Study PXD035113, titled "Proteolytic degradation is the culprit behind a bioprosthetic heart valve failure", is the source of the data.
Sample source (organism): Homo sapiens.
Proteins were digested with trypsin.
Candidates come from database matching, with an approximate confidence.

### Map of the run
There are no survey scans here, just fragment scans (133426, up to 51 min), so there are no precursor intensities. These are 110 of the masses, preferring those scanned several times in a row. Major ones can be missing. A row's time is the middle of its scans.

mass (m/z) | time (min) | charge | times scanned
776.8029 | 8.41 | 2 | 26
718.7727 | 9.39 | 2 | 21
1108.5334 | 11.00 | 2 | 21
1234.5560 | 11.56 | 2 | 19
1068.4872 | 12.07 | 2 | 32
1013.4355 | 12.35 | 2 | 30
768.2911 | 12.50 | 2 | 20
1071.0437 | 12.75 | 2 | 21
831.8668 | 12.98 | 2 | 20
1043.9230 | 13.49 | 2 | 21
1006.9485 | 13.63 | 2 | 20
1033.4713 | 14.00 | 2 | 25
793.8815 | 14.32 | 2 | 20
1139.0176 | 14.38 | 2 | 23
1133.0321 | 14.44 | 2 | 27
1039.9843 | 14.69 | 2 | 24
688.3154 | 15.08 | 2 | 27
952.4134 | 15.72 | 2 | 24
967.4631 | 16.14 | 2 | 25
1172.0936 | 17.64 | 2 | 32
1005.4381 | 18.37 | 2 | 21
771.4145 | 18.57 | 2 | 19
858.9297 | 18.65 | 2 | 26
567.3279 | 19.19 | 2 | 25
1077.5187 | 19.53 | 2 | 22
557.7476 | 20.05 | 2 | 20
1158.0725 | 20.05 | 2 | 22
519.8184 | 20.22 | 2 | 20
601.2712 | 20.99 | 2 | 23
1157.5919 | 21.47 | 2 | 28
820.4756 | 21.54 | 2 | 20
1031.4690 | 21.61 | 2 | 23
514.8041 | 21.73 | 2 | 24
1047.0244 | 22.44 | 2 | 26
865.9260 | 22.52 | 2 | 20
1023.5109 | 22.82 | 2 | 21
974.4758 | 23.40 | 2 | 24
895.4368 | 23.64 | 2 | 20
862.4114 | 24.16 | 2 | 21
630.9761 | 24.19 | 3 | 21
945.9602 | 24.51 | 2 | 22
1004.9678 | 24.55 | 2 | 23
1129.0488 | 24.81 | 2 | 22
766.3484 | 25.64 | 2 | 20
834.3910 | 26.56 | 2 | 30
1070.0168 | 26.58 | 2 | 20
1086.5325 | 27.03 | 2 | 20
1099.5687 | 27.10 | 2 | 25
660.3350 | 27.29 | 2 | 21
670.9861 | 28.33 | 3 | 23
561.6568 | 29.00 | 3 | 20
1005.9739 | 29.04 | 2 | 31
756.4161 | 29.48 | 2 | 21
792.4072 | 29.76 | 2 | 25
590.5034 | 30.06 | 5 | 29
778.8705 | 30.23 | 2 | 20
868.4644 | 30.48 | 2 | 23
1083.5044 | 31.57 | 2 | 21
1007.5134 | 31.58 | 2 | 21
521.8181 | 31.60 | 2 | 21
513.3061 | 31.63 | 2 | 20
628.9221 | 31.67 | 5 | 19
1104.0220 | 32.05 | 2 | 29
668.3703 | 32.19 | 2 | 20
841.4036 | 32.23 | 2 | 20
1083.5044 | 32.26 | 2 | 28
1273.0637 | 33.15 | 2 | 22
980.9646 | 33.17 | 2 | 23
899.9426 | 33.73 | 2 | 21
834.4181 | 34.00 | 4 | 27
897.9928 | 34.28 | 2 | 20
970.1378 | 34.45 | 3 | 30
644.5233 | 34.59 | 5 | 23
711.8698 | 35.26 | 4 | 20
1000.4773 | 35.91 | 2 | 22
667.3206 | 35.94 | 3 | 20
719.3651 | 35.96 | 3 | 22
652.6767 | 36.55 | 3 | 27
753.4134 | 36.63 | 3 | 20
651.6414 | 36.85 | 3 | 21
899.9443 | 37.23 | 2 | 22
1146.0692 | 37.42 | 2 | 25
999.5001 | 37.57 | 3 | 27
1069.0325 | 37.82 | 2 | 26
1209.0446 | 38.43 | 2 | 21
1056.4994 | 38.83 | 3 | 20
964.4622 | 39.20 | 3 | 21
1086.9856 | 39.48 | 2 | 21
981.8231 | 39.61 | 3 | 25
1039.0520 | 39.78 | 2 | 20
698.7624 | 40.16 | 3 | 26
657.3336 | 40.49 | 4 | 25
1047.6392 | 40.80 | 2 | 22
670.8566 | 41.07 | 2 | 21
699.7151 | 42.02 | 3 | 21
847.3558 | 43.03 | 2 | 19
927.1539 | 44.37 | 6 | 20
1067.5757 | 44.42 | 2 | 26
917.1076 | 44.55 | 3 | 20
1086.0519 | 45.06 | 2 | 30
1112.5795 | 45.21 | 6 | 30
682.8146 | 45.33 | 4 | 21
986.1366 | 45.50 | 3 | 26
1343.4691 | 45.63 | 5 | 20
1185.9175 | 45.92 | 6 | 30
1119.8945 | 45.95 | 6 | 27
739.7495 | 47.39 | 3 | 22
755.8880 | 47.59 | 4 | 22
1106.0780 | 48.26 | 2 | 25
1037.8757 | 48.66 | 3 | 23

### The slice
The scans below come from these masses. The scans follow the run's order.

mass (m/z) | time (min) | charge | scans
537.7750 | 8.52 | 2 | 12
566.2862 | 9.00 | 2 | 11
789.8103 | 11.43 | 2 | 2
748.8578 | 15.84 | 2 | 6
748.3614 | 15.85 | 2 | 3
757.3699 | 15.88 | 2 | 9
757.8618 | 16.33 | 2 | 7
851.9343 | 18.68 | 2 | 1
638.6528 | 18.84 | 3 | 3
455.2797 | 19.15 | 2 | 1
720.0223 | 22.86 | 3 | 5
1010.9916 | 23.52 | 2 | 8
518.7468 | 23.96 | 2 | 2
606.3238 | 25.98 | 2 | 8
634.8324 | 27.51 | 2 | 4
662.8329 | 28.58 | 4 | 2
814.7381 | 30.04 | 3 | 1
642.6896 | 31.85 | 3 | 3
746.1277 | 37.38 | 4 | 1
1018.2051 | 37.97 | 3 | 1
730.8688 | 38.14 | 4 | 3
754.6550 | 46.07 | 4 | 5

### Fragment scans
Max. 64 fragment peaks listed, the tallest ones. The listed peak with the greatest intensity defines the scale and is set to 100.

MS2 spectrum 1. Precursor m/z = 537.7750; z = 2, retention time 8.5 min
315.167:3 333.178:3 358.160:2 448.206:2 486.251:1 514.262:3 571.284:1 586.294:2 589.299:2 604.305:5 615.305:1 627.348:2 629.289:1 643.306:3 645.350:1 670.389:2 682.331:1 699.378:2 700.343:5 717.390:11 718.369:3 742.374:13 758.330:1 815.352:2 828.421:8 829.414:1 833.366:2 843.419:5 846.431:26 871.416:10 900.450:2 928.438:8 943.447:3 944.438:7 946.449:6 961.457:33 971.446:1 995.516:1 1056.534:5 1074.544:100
Proposed sequence: LDELRDEGK
Estimated confidence: very strong
Peak assignments:
315.167 3 y3-H2O
333.178 3 y3
358.160 2 b3
448.206 2 y4
486.251 1 ?
514.262 3 int(DELR)
571.284 1 ?
586.294 2 y5-H2O
589.299 2 ?
604.305 5 y5
615.305 1 ?
627.348 2 b5
629.289 1 ?
643.306 3 ?
645.350 1 ?
670.389 2 ?
682.331 1 ?
699.378 2 y6-H2O
700.343 5 ?
717.390 11 y6
718.369 3 ?
742.374 13 b6
758.330 1 ?
815.352 2 ?
828.421 8 y7-H2O
829.414 1 y7-NH3
833.366 2 ?
843.419 5 a7
846.431 26 y7
871.416 10 b7
900.450 2 ?
928.438 8 b8
943.447 3 y8-H2O
944.438 7 y8-NH3
946.449 6 ?
961.457 33 y8
971.446 1 ?
995.516 1 ?
1056.534 5 ?
1074.544 100 precursor

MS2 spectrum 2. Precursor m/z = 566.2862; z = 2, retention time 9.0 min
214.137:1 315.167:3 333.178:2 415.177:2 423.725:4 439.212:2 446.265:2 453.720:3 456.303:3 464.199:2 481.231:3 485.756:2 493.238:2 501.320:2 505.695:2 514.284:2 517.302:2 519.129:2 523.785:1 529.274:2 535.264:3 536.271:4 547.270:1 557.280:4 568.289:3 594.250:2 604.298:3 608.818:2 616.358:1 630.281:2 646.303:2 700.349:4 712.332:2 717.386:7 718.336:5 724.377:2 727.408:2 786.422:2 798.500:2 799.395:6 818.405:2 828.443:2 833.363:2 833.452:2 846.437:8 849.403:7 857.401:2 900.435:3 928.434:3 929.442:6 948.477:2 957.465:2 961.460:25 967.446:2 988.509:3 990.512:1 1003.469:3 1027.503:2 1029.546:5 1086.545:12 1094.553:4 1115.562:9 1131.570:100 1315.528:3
Compared with scan 1, this peptide measures about 57.02 Da heavier. Shared peaks include that scan's y3, y5, y6, y7 and y8. Shifted by that mass: that scan's b3 to 415.177, b6 to 799.395, b7 to 928.434.
Proposed sequence: [Carbamidomethyl]-LDELRDEGK
Estimated confidence: strong
Peak assignments:
214.137 1 ?
315.167 3 y3-H2O
333.178 2 y3
415.177 2 b3
423.725 4 y7++
439.212 2 ?
446.265 2 ?
453.720 3 ?
456.303 3 ?
464.199 2 ?
481.231 3 y8++
485.756 2 ?
493.238 2 b8++
501.320 2 ?
505.695 2 ?
514.284 2 ?
517.302 2 ?
519.129 2 ?
523.785 1 ?
529.274 2 ?
535.264 3 ?
536.271 4 ?
547.270 1 ?
557.280 4 precursor-H2O++
568.289 3 ?
594.250 2 ?
604.298 3 y5
608.818 2 ?
616.358 1 ?
630.281 2 ?
646.303 2 ?
700.349 4 y6-NH3
712.332 2 ?
717.386 7 y6
718.336 5 ?
724.377 2 ?
727.408 2 ?
786.422 2 ?
798.500 2 ?
799.395 6 b6
818.405 2 ?
828.443 2 ?
833.363 2 ?
833.452 2 ?
846.437 8 y7
849.403 7 ?
857.401 2 ?
900.435 3 ?
928.434 3 b7
929.442 6 ?
948.477 2 ?
957.465 2 ?
961.460 25 y8
967.446 2 b8-H2O
988.509 3 ?
990.512 1 ?
1003.469 3 ?
1027.503 2 ?
1029.546 5 ?
1086.545 12 ?
1094.553 4 ?
1115.562 9 ?
1131.570 100 precursor
1315.528 3 ?

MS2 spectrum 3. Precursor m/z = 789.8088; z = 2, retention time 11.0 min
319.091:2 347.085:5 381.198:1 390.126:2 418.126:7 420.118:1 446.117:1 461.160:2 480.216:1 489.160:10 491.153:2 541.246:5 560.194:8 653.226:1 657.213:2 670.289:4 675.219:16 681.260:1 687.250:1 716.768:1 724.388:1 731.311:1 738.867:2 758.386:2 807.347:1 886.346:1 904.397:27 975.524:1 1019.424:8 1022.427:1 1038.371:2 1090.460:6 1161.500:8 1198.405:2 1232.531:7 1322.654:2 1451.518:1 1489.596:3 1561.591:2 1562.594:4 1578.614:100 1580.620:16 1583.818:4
Proposed sequence: EEGDEDEEDEVQR
Estimated confidence: weak
Peak assignments:
319.091 2 ?
347.085 5 ?
381.198 1 ?
390.126 2 ?
418.126 7 ?
420.118 1 ?
446.117 1 ?
461.160 2 ?
480.216 1 ?
489.160 10 ?
491.153 2 ?
541.246 5 ?
560.194 8 b5
653.226 1 ?
657.213 2 ?
670.289 4 ?
675.219 16 b6
681.260 1 ?
687.250 1 ?
716.768 1 y12-NH3++
724.388 1 ?
731.311 1 ?
738.867 2 ?
758.386 2 ?
807.347 1 ?
886.346 1 ?
904.397 27 y7
975.524 1 ?
1019.424 8 y8
1022.427 1 ?
1038.371 2 ?
1090.460 6 ?
1161.500 8 ?
1198.405 2 ?
1232.531 7 ?
1322.654 2 ?
1451.518 1 ?
1489.596 3 ?
1561.591 2 ?
1562.594 4 ?
1578.614 100 precursor
1580.620 16 ?
1583.818 4 ?

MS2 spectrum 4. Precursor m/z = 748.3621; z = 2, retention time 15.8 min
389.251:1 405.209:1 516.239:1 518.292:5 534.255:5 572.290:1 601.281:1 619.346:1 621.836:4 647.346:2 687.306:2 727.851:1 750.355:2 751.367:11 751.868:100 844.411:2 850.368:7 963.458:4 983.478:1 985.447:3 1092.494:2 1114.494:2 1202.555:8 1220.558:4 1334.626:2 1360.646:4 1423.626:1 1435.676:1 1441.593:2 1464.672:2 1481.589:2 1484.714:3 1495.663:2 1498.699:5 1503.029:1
Proposed sequence: unknown

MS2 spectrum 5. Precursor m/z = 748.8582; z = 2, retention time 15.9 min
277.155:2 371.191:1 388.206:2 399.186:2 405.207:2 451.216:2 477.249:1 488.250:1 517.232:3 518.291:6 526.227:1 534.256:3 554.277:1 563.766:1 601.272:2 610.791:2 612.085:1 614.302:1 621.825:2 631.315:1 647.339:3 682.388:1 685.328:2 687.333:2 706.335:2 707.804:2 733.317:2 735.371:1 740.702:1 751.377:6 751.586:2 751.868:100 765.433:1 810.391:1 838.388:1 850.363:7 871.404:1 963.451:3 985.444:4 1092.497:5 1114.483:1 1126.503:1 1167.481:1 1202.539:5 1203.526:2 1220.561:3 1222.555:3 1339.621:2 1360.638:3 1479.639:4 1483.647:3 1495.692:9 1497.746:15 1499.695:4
Proposed sequence: YLQEIYNSN[Ammonia-loss]NQK
Estimated confidence: very weak
Close rivals: YLQEIYN[Ammonia-loss]SNNQK (very weak); YLQEIYNSNN[Ammonia-loss]QK (very weak); YLQEIYNSNNQ[Ammonia-loss]K (very weak)
Peak assignments, taking the likeliest candidate:
277.155 2 b2
371.191 1 ?
388.206 2 ?
399.186 2 ?
405.207 2 b3
451.216 2 ?
477.249 1 ?
488.250 1 ?
517.232 3 b4-NH3
518.291 6 ?
526.227 1 ?
534.256 3 b4
554.277 1 ?
563.766 1 ?
601.272 2 ?
610.791 2 y10++
612.085 1 ?
614.302 1 ?
621.825 2 ?
631.315 1 ?
647.339 3 b5
682.388 1 ?
685.328 2 ?
687.333 2 ?
706.335 2 ?
707.804 2 ?
733.317 2 ?
735.371 1 ?
740.702 1 ?
751.377 6 ?
751.586 2 ?
751.868 100 ?
765.433 1 ?
810.391 1 b6
838.388 1 ?
850.363 7 y7
871.404 1 ?
963.451 3 y8
985.444 4 ?
1092.497 5 y9
1114.483 1 ?
1126.503 1 ?
1167.481 1 ?
1202.539 5 y10-H2O
1203.526 2 y10-NH3
1220.561 3 y10
1222.555 3 b10
1339.621 2 ?
1360.638 3 ?
1479.639 4 ?
1483.647 3 ?
1495.692 9 ?
1497.746 15 ?
1499.695 4 ?

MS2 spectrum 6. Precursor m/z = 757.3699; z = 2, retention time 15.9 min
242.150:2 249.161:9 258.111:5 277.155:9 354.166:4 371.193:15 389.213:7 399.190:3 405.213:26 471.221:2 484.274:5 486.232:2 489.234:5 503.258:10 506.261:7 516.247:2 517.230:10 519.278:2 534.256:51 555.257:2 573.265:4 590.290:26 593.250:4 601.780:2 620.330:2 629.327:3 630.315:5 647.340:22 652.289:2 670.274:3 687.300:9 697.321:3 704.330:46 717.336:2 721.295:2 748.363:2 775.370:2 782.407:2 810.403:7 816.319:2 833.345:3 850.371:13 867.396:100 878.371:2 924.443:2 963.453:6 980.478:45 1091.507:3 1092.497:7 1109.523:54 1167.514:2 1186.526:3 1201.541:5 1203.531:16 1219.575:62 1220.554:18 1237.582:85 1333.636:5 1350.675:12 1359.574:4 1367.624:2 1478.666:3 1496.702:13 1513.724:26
Proposed sequence: YLQEIYNSNNQK
Estimated confidence: very strong
Peak assignments:
242.150 2 int(LQ)
249.161 9 a2
258.111 5 int(QE)
277.155 9 b2
354.166 4 ?
371.193 15 int(LQE)
389.213 7 y3
399.190 3 ?
405.213 26 b3
471.221 2 ?
484.274 5 int(LQEI)
486.232 2 y4-NH3
489.234 5 ?
503.258 10 y4
506.261 7 a4
516.247 2 b4-H2O
517.230 10 b4-NH3
519.278 2 ?
534.256 51 b4
555.257 2 ?
573.265 4 y5-NH3
590.290 26 y5
593.250 4 ?
601.780 2 ?
620.330 2 ?
629.327 3 b5-H2O
630.315 5 b5-NH3
647.340 22 b5
652.289 2 ?
670.274 3 ?
687.300 9 y6-NH3
697.321 3 ?
704.330 46 y6
717.336 2 ?
721.295 2 ?
748.363 2 precursor-H2O++
775.370 2 ?
782.407 2 a6
810.403 7 b6
816.319 2 ?
833.345 3 ?
850.371 13 y7-NH3
867.396 100 y7
878.371 2 ?
924.443 2 b7
963.453 6 y8-NH3
980.478 45 y8
1091.507 3 y9-H2O
1092.497 7 y9-NH3
1109.523 54 y9
1167.514 2 ?
1186.526 3 ?
1201.541 5 ?
1203.531 16 ?
1219.575 62 y10-H2O
1220.554 18 y10-NH3
1237.582 85 y10
1333.636 5 y11-NH3
1350.675 12 y11
1359.574 4 ?
1367.624 2 b11
1478.666 3 ?
1496.702 13 ?
1513.724 26 precursor

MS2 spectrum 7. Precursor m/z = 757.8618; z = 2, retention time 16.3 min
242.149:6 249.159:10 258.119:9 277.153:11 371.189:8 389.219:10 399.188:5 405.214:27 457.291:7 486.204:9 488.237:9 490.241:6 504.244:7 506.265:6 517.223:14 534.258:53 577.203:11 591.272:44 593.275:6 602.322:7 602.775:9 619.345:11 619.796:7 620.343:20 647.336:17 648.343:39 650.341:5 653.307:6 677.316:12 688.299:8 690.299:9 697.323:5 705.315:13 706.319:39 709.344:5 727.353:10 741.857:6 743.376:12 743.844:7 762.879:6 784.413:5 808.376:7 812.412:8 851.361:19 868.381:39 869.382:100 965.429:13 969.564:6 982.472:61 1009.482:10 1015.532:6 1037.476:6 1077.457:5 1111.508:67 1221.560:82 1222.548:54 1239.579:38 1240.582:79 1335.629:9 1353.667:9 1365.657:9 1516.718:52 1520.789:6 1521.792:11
Against scan 6, this peptide measures about 0.98 Da heavier. Recurring here: scan 6's b2, b3, b4, b5 and y3. Moved by the same mass: that scan's y4 to 504.244, y5 to 591.272, y6 to 705.315, y7 to 868.381.
Proposed sequence: YLQEIYNSN[Deamidated]NQK
Estimated confidence: moderate
Close rivals: YLQEIYNSNN[Deamidated]QK (very weak)
Peak assignments, taking the likeliest candidate:
242.149 6 ?
249.159 10 a2
258.119 9 ?
277.153 11 b2
371.189 8 ?
389.219 10 y3
399.188 5 ?
405.214 27 b3
457.291 7 ?
486.204 9 ?
488.237 9 ?
490.241 6 ?
504.244 7 y4
506.265 6 a4
517.223 14 b4-NH3
534.258 53 b4
577.203 11 ?
591.272 44 y5
593.275 6 ?
602.322 7 ?
602.775 9 ?
619.345 11 a5
619.796 7 y10++
620.343 20 ?
647.336 17 b5
648.343 39 ?
650.341 5 ?
653.307 6 ?
677.316 12 ?
688.299 8 y6-NH3
690.299 9 ?
697.323 5 ?
705.315 13 y6
706.319 39 ?
709.344 5 ?
727.353 10 ?
741.857 6 ?
743.376 12 ?
743.844 7 ?
762.879 6 ?
784.413 5 ?
808.376 7 ?
812.412 8 ?
851.361 19 y7-NH3
868.381 39 y7
869.382 100 ?
965.429 13 ?
969.564 6 ?
982.472 61 ?
1009.482 10 ?
1015.532 6 ?
1037.476 6 ?
1077.457 5 ?
1111.508 67 ?
1221.560 82 y10-NH3
1222.548 54 b10-H2O
1239.579 38 ?
1240.582 79 ?
1335.629 9 ?
1353.667 9 ?
1365.657 9 ?
1516.718 52 ?
1520.789 6 ?
1521.792 11 ?

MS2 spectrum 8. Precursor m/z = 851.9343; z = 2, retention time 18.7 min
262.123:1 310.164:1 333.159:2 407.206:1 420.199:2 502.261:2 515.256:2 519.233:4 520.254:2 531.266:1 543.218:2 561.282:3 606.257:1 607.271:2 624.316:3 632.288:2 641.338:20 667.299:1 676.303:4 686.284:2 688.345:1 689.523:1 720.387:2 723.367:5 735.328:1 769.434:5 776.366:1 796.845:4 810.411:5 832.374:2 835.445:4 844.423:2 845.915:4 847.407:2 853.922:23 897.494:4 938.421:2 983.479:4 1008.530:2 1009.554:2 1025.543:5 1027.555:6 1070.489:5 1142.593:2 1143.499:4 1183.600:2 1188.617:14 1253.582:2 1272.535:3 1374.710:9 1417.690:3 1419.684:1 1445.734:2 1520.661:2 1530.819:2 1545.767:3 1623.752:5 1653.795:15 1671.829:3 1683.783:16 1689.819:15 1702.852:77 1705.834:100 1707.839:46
Proposed sequence: ATLYALSHAVN[Deamidated]NYHK
Estimated confidence: moderate
Peak assignments:
262.123 1 ?
310.164 1 ?
333.159 2 ?
407.206 1 ?
420.199 2 ?
502.261 2 b5-H2O
515.256 2 ?
519.233 4 ?
520.254 2 ?
531.266 1 ?
543.218 2 ?
561.282 3 y4
606.257 1 ?
607.271 2 ?
624.316 3 ?
632.288 2 ?
641.338 20 ?
667.299 1 ?
676.303 4 y5
686.284 2 ?
688.345 1 ?
689.523 1 ?
720.387 2 b7
723.367 5 ?
735.328 1 ?
769.434 5 ?
776.366 1 ?
796.845 4 ?
810.411 5 ?
832.374 2 ?
835.445 4 ?
844.423 2 ?
845.915 4 ?
847.407 2 ?
853.922 23 ?
897.494 4 ?
938.421 2 ?
983.479 4 y8
1008.530 2 ?
1009.554 2 b10-H2O
1025.543 5 ?
1027.555 6 b10
1070.489 5 y9
1142.593 2 b11
1143.499 4 ?
1183.600 2 y10
1188.617 14 ?
1253.582 2 ?
1272.535 3 ?
1374.710 9 ?
1417.690 3 y12
1419.684 1 b13
1445.734 2 ?
1520.661 2 ?
1530.819 2 ?
1545.767 3 ?
1623.752 5 ?
1653.795 15 ?
1671.829 3 ?
1683.783 16 ?
1689.819 15 ?
1702.852 77 precursor
1705.834 100 ?
1707.839 46 ?

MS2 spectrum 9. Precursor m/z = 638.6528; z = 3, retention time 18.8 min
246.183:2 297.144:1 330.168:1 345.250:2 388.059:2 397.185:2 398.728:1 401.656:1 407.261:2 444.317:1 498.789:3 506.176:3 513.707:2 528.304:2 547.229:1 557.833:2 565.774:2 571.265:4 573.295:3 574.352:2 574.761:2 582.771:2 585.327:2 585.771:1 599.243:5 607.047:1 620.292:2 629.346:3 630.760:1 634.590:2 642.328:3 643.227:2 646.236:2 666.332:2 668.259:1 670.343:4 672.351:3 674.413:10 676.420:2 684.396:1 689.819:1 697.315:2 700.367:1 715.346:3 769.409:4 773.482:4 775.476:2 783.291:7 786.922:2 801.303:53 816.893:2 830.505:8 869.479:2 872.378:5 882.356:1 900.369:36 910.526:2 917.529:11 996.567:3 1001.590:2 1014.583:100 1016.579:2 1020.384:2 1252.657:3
Proposed sequence: ASHTSDSDVPSGVTEVVVK
Estimated confidence: very strong
Peak assignments:
246.183 2 y2
297.144 1 ?
330.168 1 int(VTE)
345.250 2 y3
388.059 2 ?
397.185 2 b4
398.728 1 ?
401.656 1 ?
407.261 2 ?
444.317 1 y4
498.789 3 y10-H2O++
506.176 3 ?
513.707 2 ?
528.304 2 ?
547.229 1 ?
557.833 2 ?
565.774 2 ?
571.265 4 ?
573.295 3 ?
574.352 2 ?
574.761 2 ?
582.771 2 ?
585.327 2 ?
585.771 1 ?
599.243 5 b6
607.047 1 ?
620.292 2 ?
629.346 3 ?
630.760 1 ?
634.590 2 ?
642.328 3 ?
643.227 2 ?
646.236 2 ?
666.332 2 ?
668.259 1 b7-H2O
670.343 4 ?
672.351 3 ?
674.413 10 y6
676.420 2 ?
684.396 1 ?
689.819 1 ?
697.315 2 ?
700.367 1 ?
715.346 3 ?
769.409 4 ?
773.482 4 y7
775.476 2 ?
783.291 7 b8-H2O
786.922 2 ?
801.303 53 b8
816.893 2 ?
830.505 8 y8
869.479 2 ?
872.378 5 a9
882.356 1 b9-H2O
900.369 36 b9
910.526 2 ?
917.529 11 y9
996.567 3 y10-H2O
1001.590 2 ?
1014.583 100 y10
1016.579 2 ?
1020.384 2 ?
1252.657 3 ?

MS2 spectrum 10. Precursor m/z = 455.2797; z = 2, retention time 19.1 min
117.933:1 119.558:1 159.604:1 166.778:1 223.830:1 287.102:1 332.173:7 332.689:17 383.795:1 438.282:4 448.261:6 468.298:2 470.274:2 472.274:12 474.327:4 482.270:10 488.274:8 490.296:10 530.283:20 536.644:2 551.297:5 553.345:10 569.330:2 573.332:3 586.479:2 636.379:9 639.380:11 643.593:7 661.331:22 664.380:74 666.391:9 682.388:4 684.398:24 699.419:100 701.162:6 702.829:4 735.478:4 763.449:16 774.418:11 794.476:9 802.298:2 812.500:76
Proposed sequence: PLARPEVK
Estimated confidence: strong
Peak assignments:
117.933 1 ?
119.558 1 ?
159.604 1 ?
166.778 1 ?
223.830 1 ?
287.102 1 ?
332.173 7 ?
332.689 17 b6++
383.795 1 ?
438.282 4 b4
448.261 6 ?
468.298 2 ?
470.274 2 ?
472.274 12 y4
474.327 4 ?
482.270 10 int(RPEV)
488.274 8 ?
490.296 10 ?
530.283 20 ?
536.644 2 ?
551.297 5 ?
553.345 10 ?
569.330 2 ?
573.332 3 ?
586.479 2 ?
636.379 9 a6
639.380 11 ?
643.593 7 ?
661.331 22 ?
664.380 74 b6
666.391 9 ?
682.388 4 y6-NH3
684.398 24 ?
699.419 100 y6
701.162 6 ?
702.829 4 ?
735.478 4 ?
763.449 16 b7
774.418 11 ?
794.476 9 ?
802.298 2 ?
812.500 76 y7

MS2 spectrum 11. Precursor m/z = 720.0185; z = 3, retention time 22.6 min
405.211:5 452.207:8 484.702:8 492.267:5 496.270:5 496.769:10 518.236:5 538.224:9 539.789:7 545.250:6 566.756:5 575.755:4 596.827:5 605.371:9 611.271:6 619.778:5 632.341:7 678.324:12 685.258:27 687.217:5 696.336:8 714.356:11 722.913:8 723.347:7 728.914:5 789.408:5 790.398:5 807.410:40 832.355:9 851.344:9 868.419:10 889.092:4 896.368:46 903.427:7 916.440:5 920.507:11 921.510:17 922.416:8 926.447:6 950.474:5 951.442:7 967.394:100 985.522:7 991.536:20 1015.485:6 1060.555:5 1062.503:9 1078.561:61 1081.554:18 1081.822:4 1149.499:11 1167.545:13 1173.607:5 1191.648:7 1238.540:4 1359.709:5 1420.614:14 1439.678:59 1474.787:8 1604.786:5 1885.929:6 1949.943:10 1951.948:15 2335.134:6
Proposed sequence: AHVDDM[Oxidation]PNALSALSDLHAHK
Estimated confidence: very strong
Peak assignments:
405.211 5 ?
452.207 8 ?
484.702 8 ?
492.267 5 y4
496.270 5 y9++
496.769 10 ?
518.236 5 ?
538.224 9 b5
539.789 7 y10++
545.250 6 ?
566.756 5 ?
575.755 4 b11-NH3++
596.827 5 ?
605.371 9 ?
611.271 6 b12-NH3++
619.778 5 b12++
632.341 7 ?
678.324 12 ?
685.258 27 b6
687.217 5 ?
696.336 8 y19+++
714.356 11 ?
722.913 8 ?
723.347 7 ?
728.914 5 ?
789.408 5 y7-H2O
790.398 5 y7-NH3
807.410 40 y7
832.355 9 b8-CH4SO
851.344 9 ?
868.419 10 y16++
889.092 4 ?
896.368 46 b8
903.427 7 ?
916.440 5 ?
920.507 11 y8
921.510 17 ?
922.416 8 ?
926.447 6 ?
950.474 5 ?
951.442 7 ?
967.394 100 b9
985.522 7 ?
991.536 20 y9
1015.485 6 ?
1060.555 5 y10-H2O
1062.503 9 ?
1078.561 61 y10
1081.554 18 ?
1081.822 4 ?
1149.499 11 b11-H2O
1167.545 13 ?
1173.607 5 ?
1191.648 7 y11
1238.540 4 b12
1359.709 5 y13-NH3
1420.614 14 ?
1439.678 59 ?
1474.787 8 ?
1604.786 5 ?
1885.929 6 y18-CH4SO
1949.943 10 y18
1951.948 15 ?
2335.134 6 ?

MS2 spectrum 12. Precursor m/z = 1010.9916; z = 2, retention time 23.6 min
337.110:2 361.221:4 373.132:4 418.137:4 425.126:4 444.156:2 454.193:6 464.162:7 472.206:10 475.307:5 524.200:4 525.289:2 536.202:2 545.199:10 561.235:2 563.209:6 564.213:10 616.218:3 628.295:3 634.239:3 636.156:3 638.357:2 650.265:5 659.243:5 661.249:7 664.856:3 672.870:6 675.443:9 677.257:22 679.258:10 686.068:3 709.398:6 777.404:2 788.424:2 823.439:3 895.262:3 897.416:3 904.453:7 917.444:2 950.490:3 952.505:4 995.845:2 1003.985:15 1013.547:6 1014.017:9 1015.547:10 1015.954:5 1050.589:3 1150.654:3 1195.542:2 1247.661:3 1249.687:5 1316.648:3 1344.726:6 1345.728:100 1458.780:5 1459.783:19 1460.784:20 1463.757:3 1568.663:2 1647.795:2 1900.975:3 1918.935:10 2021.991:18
Proposed sequence: DTSC[Carbamidomethyl]VNPPTVQNAYIVSR
Estimated confidence: strong
Peak assignments:
337.110 2 ?
361.221 4 y3
373.132 4 ?
418.137 4 ?
425.126 4 ?
444.156 2 ?
454.193 6 ?
464.162 7 ?
472.206 10 ?
475.307 5 ?
524.200 4 ?
525.289 2 y9++
536.202 2 ?
545.199 10 b5-H2O
561.235 2 ?
563.209 6 b5
564.213 10 ?
616.218 3 ?
628.295 3 ?
634.239 3 ?
636.156 3 ?
638.357 2 ?
650.265 5 ?
659.243 5 b6-H2O
661.249 7 ?
664.856 3 ?
672.870 6 y12++
675.443 9 ?
677.257 22 b6
679.258 10 ?
686.068 3 ?
709.398 6 ?
777.404 2 ?
788.424 2 ?
823.439 3 ?
895.262 3 ?
897.416 3 ?
904.453 7 ?
917.444 2 ?
950.490 3 y8
952.505 4 ?
995.845 2 ?
1003.985 15 ?
1013.547 6 ?
1014.017 9 ?
1015.547 10 ?
1015.954 5 ?
1050.589 3 ?
1150.654 3 ?
1195.542 2 ?
1247.661 3 y11
1249.687 5 ?
1316.648 3 ?
1344.726 6 y12
1345.728 100 ?
1458.780 5 y13
1459.783 19 ?
1460.784 20 ?
1463.757 3 ?
1568.663 2 ?
1647.795 2 ?
1900.975 3 ?
1918.935 10 ?
2021.991 18 ?

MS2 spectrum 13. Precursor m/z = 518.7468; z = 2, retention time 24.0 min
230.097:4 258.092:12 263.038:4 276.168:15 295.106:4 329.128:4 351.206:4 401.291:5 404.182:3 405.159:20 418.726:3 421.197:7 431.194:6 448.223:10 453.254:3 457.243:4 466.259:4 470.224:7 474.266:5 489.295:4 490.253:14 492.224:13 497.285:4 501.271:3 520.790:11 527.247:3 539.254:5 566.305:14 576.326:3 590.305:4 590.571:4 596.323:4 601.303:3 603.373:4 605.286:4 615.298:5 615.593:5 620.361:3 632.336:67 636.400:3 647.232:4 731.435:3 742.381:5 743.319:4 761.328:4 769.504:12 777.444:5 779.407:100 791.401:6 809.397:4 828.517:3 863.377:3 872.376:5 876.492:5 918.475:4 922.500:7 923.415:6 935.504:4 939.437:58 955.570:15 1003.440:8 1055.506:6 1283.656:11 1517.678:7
Proposed sequence: PC[Carbamidomethyl]FLAGDTR
Estimated confidence: very strong
Peak assignments:
230.097 4 a2
258.092 12 b2
263.038 4 ?
276.168 15 y2
295.106 4 ?
329.128 4 ?
351.206 4 ?
401.291 5 ?
404.182 3 ?
405.159 20 b3
418.726 3 ?
421.197 7 ?
431.194 6 y4-NH3
448.223 10 y4
453.254 3 ?
457.243 4 ?
466.259 4 ?
470.224 7 y8++
474.266 5 ?
489.295 4 ?
490.253 14 ?
492.224 13 ?
497.285 4 ?
501.271 3 ?
520.790 11 ?
527.247 3 ?
539.254 5 ?
566.305 14 ?
576.326 3 ?
590.305 4 ?
590.571 4 ?
596.323 4 ?
601.303 3 ?
603.373 4 ?
605.286 4 ?
615.298 5 ?
615.593 5 ?
620.361 3 ?
632.336 67 y6
636.400 3 ?
647.232 4 ?
731.435 3 ?
742.381 5 ?
743.319 4 b7-H2O
761.328 4 b7
769.504 12 ?
777.444 5 ?
779.407 100 y7
791.401 6 ?
809.397 4 ?
828.517 3 ?
863.377 3 ?
872.376 5 ?
876.492 5 ?
918.475 4 ?
922.500 7 ?
923.415 6 ?
935.504 4 ?
939.437 58 y8
955.570 15 ?
1003.440 8 ?
1055.506 6 ?
1283.656 11 ?
1517.678 7 ?

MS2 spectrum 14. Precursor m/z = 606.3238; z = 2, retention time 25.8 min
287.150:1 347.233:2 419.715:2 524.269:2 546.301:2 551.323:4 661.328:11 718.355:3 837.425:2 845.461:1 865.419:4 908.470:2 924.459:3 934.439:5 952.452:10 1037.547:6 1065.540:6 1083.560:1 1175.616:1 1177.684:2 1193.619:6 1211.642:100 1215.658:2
Proposed sequence: FRIEDGFSLK
Estimated confidence: very strong
Peak assignments:
287.150 1 b2-NH3
347.233 2 y3
419.715 2 ?
524.269 2 b9-H2O++
546.301 2 b4
551.323 4 y5
661.328 11 b5
718.355 3 b6
837.425 2 a7
845.461 1 ?
865.419 4 b7
908.470 2 y8
924.459 3 a8
934.439 5 b8-H2O
952.452 10 b8
1037.547 6 a9
1065.540 6 b9
1083.560 1 ?
1175.616 1 ?
1177.684 2 ?
1193.619 6 ?
1211.642 100 precursor
1215.658 2 ?

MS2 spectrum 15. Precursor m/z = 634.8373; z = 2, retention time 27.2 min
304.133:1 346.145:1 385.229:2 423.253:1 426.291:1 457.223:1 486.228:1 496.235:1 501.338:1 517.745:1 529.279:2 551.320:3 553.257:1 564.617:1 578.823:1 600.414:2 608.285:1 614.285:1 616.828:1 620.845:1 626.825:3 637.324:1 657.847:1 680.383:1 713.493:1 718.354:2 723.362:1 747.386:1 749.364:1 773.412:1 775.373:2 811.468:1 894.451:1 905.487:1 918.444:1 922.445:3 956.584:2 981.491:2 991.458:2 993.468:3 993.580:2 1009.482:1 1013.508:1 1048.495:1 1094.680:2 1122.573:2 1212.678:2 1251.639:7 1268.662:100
Proposed sequence: FRIED[Carbamidomethyl]GFSLK
Estimated confidence: very weak
Peak assignments:
304.133 1 ?
346.145 1 ?
385.229 2 ?
423.253 1 ?
426.291 1 ?
457.223 1 ?
486.228 1 ?
496.235 1 b8-H2O++
501.338 1 ?
517.745 1 ?
529.279 2 b4-NH3
551.320 3 y5
553.257 1 ?
564.617 1 ?
578.823 1 ?
600.414 2 ?
608.285 1 ?
614.285 1 ?
616.828 1 ?
620.845 1 ?
626.825 3 ?
637.324 1 ?
657.847 1 ?
680.383 1 ?
713.493 1 ?
718.354 2 b5
723.362 1 y6
747.386 1 a6
749.364 1 ?
773.412 1 ?
775.373 2 b6
811.468 1 ?
894.451 1 a7
905.487 1 ?
918.444 1 ?
922.445 3 b7
956.584 2 ?
981.491 2 ?
991.458 2 b8-H2O
993.468 3 ?
993.580 2 ?
1009.482 1 b8
1013.508 1 ?
1048.495 1 ?
1094.680 2 ?
1122.573 2 b9
1212.678 2 ?
1251.639 7 ?
1268.662 100 precursor

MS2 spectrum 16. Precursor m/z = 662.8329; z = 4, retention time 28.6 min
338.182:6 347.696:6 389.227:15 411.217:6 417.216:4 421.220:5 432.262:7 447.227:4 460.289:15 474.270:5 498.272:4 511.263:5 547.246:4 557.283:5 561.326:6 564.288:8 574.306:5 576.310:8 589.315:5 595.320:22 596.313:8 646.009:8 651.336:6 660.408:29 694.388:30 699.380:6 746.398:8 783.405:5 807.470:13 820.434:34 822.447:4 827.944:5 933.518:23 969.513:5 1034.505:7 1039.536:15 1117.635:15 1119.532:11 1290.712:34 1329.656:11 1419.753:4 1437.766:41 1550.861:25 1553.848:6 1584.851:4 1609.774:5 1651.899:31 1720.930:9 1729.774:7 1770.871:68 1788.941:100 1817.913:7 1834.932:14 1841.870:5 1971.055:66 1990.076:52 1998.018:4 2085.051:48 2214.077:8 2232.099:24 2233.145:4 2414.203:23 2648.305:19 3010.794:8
Proposed sequence: AYS[Dehydrated]LFSYNTQGRDNELLVYKER
Estimated confidence: moderate
Close rivals: AYSLFS[Dehydrated]YNTQGRDNELLVYKER (very weak)
Peak assignments, taking the likeliest candidate:
338.182 6 ?
347.696 6 y5++
389.227 15 ?
411.217 6 ?
417.216 4 b4
421.220 5 ?
432.262 7 y3
447.227 4 ?
460.289 15 ?
474.270 5 ?
498.272 4 ?
511.263 5 ?
547.246 4 ?
557.283 5 ?
561.326 6 ?
564.288 8 b5
574.306 5 y14+++
576.310 8 ?
589.315 5 ?
595.320 22 y4
596.313 8 ?
646.009 8 ?
651.336 6 ?
660.408 29 ?
694.388 30 y5
699.380 6 ?
746.398 8 y12++
783.405 5 ?
807.470 13 y6
820.434 34 ?
822.447 4 ?
827.944 5 ?
933.518 23 ?
969.513 5 ?
1034.505 7 y17-NH3++
1039.536 15 ?
1117.635 15 ?
1119.532 11 ?
1290.712 34 ?
1329.656 11 ?
1419.753 4 ?
1437.766 41 ?
1550.861 25 ?
1553.848 6 ?
1584.851 4 ?
1609.774 5 ?
1651.899 31 ?
1720.930 9 y14
1729.774 7 ?
1770.871 68 ?
1788.941 100 ?
1817.913 7 y15-NH3
1834.932 14 y15
1841.870 5 b16
1971.055 66 ?
1990.076 52 ?
1998.018 4 y16
2085.051 48 y17
2214.077 8 y18-H2O
2232.099 24 y18
2233.145 4 ?
2414.203 23 y20
2648.305 19 precursor
3010.794 8 ?

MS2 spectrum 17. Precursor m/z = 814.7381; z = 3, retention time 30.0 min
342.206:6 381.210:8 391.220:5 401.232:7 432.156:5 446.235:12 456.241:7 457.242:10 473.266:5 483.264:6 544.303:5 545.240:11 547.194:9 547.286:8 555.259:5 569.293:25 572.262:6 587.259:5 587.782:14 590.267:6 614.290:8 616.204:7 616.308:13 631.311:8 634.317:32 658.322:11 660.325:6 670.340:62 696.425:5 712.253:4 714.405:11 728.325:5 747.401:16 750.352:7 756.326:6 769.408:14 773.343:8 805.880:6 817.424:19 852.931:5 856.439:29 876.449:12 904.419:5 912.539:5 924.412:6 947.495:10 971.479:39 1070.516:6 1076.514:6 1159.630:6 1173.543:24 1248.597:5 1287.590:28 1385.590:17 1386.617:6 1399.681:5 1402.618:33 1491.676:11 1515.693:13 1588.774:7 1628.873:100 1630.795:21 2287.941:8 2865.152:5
Proposed sequence: ANEQLGLTSMHTLWFREHNR isolated at M+2
Estimated confidence: weak
Peak assignments:
342.206 6 ?
381.210 8 ?
391.220 5 ?
401.232 7 ?
432.156 5 ?
446.235 12 ?
456.241 7 ?
457.242 10 ?
473.266 5 ?
483.264 6 ?
544.303 5 ?
545.240 11 ?
547.194 9 ?
547.286 8 ?
555.259 5 y4
569.293 25 ?
572.262 6 ?
587.259 5 ?
587.782 14 ?
590.267 6 ?
614.290 8 ?
616.204 7 ?
616.308 13 ?
631.311 8 ?
634.317 32 ?
658.322 11 ?
660.325 6 ?
670.340 62 ?
696.425 5 ?
712.253 4 ?
714.405 11 ?
728.325 5 ?
747.401 16 ?
750.352 7 ?
756.326 6 ?
769.408 14 ?
773.343 8 ?
805.880 6 ?
817.424 19 ?
852.931 5 ?
856.439 29 ?
876.449 12 ?
904.419 5 ?
912.539 5 ?
924.412 6 ?
947.495 10 ?
971.479 39 ?
1070.516 6 ?
1076.514 6 b18++
1159.630 6 ?
1173.543 24 ?
1248.597 5 ?
1287.590 28 ?
1385.590 17 ?
1386.617 6 ?
1399.681 5 ?
1402.618 33 ?
1491.676 11 ?
1515.693 13 ?
1588.774 7 ?
1628.873 100 ?
1630.795 21 ?
2287.941 8 ?
2865.152 5 ?

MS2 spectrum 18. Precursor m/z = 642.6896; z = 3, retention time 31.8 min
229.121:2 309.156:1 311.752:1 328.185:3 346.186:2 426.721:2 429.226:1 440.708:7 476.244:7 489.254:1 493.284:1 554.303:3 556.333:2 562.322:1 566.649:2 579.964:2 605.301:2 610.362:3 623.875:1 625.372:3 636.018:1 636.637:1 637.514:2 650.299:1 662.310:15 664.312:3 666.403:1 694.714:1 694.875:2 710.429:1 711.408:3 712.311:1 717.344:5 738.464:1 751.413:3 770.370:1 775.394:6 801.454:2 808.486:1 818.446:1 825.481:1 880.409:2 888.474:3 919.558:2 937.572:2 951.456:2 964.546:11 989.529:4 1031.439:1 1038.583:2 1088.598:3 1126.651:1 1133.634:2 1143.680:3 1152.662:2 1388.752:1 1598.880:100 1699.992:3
Proposed sequence: DLVPLGDKVTILGETAER
Estimated confidence: very strong
Peak assignments:
229.121 2 b2
309.156 1 ?
311.752 1 ?
328.185 3 b3
346.186 2 ?
426.721 2 ?
429.226 1 ?
440.708 7 ?
476.244 7 y4
489.254 1 ?
493.284 1 ?
554.303 3 ?
556.333 2 ?
562.322 1 ?
566.649 2 ?
579.964 2 ?
605.301 2 y5
610.362 3 ?
623.875 1 b12-H2O++
625.372 3 ?
636.018 1 ?
636.637 1 ?
637.514 2 ?
650.299 1 ?
662.310 15 y6
664.312 3 ?
666.403 1 ?
694.714 1 ?
694.875 2 y13++
710.429 1 ?
711.408 3 ?
712.311 1 ?
717.344 5 ?
738.464 1 ?
751.413 3 y14++
770.370 1 ?
775.394 6 y7
801.454 2 ?
808.486 1 ?
818.446 1 ?
825.481 1 ?
880.409 2 ?
888.474 3 y8
919.558 2 ?
937.572 2 ?
951.456 2 ?
964.546 11 ?
989.529 4 y9
1031.439 1 ?
1038.583 2 b10
1088.598 3 y10
1126.651 1 ?
1133.634 2 ?
1143.680 3 ?
1152.662 2 ?
1388.752 1 y13
1598.880 100 y15
1699.992 3 ?

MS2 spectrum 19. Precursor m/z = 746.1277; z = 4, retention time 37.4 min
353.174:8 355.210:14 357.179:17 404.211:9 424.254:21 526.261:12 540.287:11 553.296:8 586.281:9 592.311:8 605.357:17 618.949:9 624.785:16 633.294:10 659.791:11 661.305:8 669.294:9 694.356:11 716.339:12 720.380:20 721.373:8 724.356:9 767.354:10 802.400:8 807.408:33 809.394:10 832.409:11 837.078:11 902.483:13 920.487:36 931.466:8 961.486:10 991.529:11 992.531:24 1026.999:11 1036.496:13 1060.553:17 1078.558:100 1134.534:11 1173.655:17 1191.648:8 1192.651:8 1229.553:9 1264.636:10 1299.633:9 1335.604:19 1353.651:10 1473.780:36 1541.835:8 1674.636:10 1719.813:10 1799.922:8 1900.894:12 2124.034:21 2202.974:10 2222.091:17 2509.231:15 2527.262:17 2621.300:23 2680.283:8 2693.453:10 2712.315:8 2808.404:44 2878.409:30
Proposed sequence: no peptide assigned

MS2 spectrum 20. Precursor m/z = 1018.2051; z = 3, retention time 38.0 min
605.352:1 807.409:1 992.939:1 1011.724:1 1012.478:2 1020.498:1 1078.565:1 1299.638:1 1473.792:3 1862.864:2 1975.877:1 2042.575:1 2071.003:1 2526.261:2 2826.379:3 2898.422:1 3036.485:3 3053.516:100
Proposed sequence: KILATPPQEDAPSVDIAN[Deamidated]IRMPSLPSYK
Estimated confidence: very weak
Close rivals: KILATPPQ[Deamidated]EDAPSVDIANIRMPSLPSYK (very weak)
Peak assignments, taking the likeliest candidate:
605.352 1 ?
807.409 1 ?
992.939 1 ?
1011.724 1 ?
1012.478 2 ?
1020.498 1 ?
1078.565 1 y9
1299.638 1 ?
1473.792 3 y13-NH3
1862.864 2 ?
1975.877 1 ?
2042.575 1 ?
2071.003 1 ?
2526.261 2 y23
2826.379 3 ?
2898.422 1 ?
3036.485 3 ?
3053.516 100 ?

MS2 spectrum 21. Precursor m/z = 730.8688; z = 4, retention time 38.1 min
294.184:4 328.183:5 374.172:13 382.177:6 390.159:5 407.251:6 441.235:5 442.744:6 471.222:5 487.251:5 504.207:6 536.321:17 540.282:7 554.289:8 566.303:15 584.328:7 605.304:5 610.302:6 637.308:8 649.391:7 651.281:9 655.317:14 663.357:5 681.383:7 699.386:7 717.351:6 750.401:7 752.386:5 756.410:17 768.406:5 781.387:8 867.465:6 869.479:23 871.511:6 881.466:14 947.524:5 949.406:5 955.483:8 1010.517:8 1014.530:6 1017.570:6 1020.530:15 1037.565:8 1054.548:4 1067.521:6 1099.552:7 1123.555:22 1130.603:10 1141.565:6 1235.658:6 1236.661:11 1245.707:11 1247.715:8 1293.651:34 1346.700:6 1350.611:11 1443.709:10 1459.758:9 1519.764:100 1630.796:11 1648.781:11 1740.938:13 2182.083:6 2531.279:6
Proposed sequence: EYVLPHFSVSIEPEYNFIGYKNFK
Estimated confidence: strong
Peak assignments:
294.184 4 y2
328.183 5 ?
374.172 13 b3-H2O
382.177 6 ?
390.159 5 ?
407.251 6 ?
441.235 5 ?
442.744 6 ?
471.222 5 ?
487.251 5 b8++
504.207 6 int(PEYN)
536.321 17 y4
540.282 7 ?
554.289 8 ?
566.303 15 ?
584.328 7 ?
605.304 5 ?
610.302 6 ?
637.308 8 ?
649.391 7 ?
651.281 9 int(PEYNF)
655.317 14 ?
663.357 5 ?
681.383 7 ?
699.386 7 y5
717.351 6 ?
750.401 7 ?
752.386 5 ?
756.410 17 y6
768.406 5 ?
781.387 8 ?
867.465 6 ?
869.479 23 y7
871.511 6 ?
881.466 14 ?
947.524 5 ?
949.406 5 ?
955.483 8 b8-H2O
1010.517 8 ?
1014.530 6 ?
1017.570 6 ?
1020.530 15 ?
1037.565 8 ?
1054.548 4 b9-H2O
1067.521 6 ?
1099.552 7 ?
1123.555 22 ?
1130.603 10 y9
1141.565 6 b10-H2O
1235.658 6 ?
1236.661 11 ?
1245.707 11 ?
1247.715 8 ?
1293.651 34 y10
1346.700 6 ?
1350.611 11 ?
1443.709 10 ?
1459.758 9 ?
1519.764 100 y12
1630.796 11 y13-H2O
1648.781 11 y13
1740.938 13 ?
2182.083 6 y18
2531.279 6 ?

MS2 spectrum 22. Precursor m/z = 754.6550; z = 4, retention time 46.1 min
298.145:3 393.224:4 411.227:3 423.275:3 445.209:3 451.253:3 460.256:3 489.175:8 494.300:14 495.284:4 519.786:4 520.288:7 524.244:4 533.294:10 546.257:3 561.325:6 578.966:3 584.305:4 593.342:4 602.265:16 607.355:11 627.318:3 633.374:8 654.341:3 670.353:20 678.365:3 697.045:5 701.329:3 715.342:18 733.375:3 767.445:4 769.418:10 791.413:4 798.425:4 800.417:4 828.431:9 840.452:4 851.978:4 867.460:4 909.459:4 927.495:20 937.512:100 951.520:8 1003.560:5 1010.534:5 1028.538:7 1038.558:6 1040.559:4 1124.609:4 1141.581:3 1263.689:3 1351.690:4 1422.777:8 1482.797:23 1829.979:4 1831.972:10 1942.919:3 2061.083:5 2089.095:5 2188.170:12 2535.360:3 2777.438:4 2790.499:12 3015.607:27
Proposed sequence: LLSHC[Trioxidation]LLVTLAAHLPAEFTPAVHASLDK
Estimated confidence: very weak
Peak assignments:
298.145 3 ?
393.224 4 int(LAAH)
411.227 3 int(LPAE)
423.275 3 ?
445.209 3 int(PAEF)
451.253 3 ?
460.256 3 y9-H2O++
489.175 8 int(LSHC[Trioxidation])
494.300 14 ?
495.284 4 ?
519.786 4 y10++
520.288 7 ?
524.244 4 ?
533.294 10 y5
546.257 3 int(PAEFT)
561.325 6 ?
578.966 3 ?
584.305 4 y11-H2O++
593.342 4 ?
602.265 16 b5
607.355 11 ?
627.318 3 ?
633.374 8 ?
654.341 3 ?
670.353 20 y6
678.365 3 ?
697.045 5 y20+++
701.329 3 ?
715.342 18 b6
733.375 3 y14-NH3++
767.445 4 ?
769.418 10 y7
791.413 4 ?
798.425 4 y15++
800.417 4 ?
828.431 9 b7
840.452 4 y8
851.978 4 ?
867.460 4 ?
909.459 4 ?
927.495 20 b8
937.512 100 y9
951.520 8 ?
1003.560 5 ?
1010.534 5 b9-H2O
1028.538 7 b9
1038.558 6 y10
1040.559 4 ?
1124.609 4 ?
1141.581 3 ?
1263.689 3 ?
1351.690 4 y25++
1422.777 8 ?
1482.797 23 ?
1829.979 4 ?
1831.972 10 ?
1942.919 3 ?
2061.083 5 b19-H2O
2089.095 5 y20
2188.170 12 y21
2535.360 3 ?
2777.438 4 ?
2790.499 12 ?
3015.607 27 precursor

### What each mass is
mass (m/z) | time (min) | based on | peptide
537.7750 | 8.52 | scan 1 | LDELRDEGK
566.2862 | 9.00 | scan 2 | [Carbamidomethyl]-LDELRDEGK
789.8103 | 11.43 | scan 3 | EEGDEDEEDEVQR (uncertain)
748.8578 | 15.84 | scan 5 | YLQEIYNSN[Ammonia-loss]NQK (only a guess)
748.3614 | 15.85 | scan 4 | unlabelled
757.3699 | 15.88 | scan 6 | YLQEIYNSNNQK
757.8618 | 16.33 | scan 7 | YLQEIYNSN[Deamidated]NQK (site uncertain)
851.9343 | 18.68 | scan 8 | ATLYALSHAVN[Deamidated]NYHK (uncertain)
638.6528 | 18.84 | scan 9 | ASHTSDSDVPSGVTEVVVK
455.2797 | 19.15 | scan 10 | PLARPEVK
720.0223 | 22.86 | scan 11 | AHVDDM[Oxidation]PNALSALSDLHAHK
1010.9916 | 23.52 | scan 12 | DTSC[Carbamidomethyl]VNPPTVQNAYIVSR
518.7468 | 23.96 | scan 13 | PC[Carbamidomethyl]FLAGDTR
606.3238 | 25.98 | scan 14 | FRIEDGFSLK
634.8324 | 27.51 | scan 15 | FRIED[Carbamidomethyl]GFSLK (only a guess)
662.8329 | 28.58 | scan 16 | AYS[Dehydrated]LFSYNTQGRDNELLVYKER (uncertain)
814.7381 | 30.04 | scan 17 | ANEQLGLTSMHTLWFREHNR isolated at M+2 (uncertain)
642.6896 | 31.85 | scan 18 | DLVPLGDKVTILGETAER
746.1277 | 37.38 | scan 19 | unlabelled
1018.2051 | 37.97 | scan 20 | KILATPPQEDAPSVDIAN[Deamidated]IRMPSLPSYK (only a guess)
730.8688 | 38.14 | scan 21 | EYVLPHFSVSIEPEYNFIGYKNFK
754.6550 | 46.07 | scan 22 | LLSHC[Trioxidation]LLVTLAAHLPAEFTPAVHASLDK (only a guess)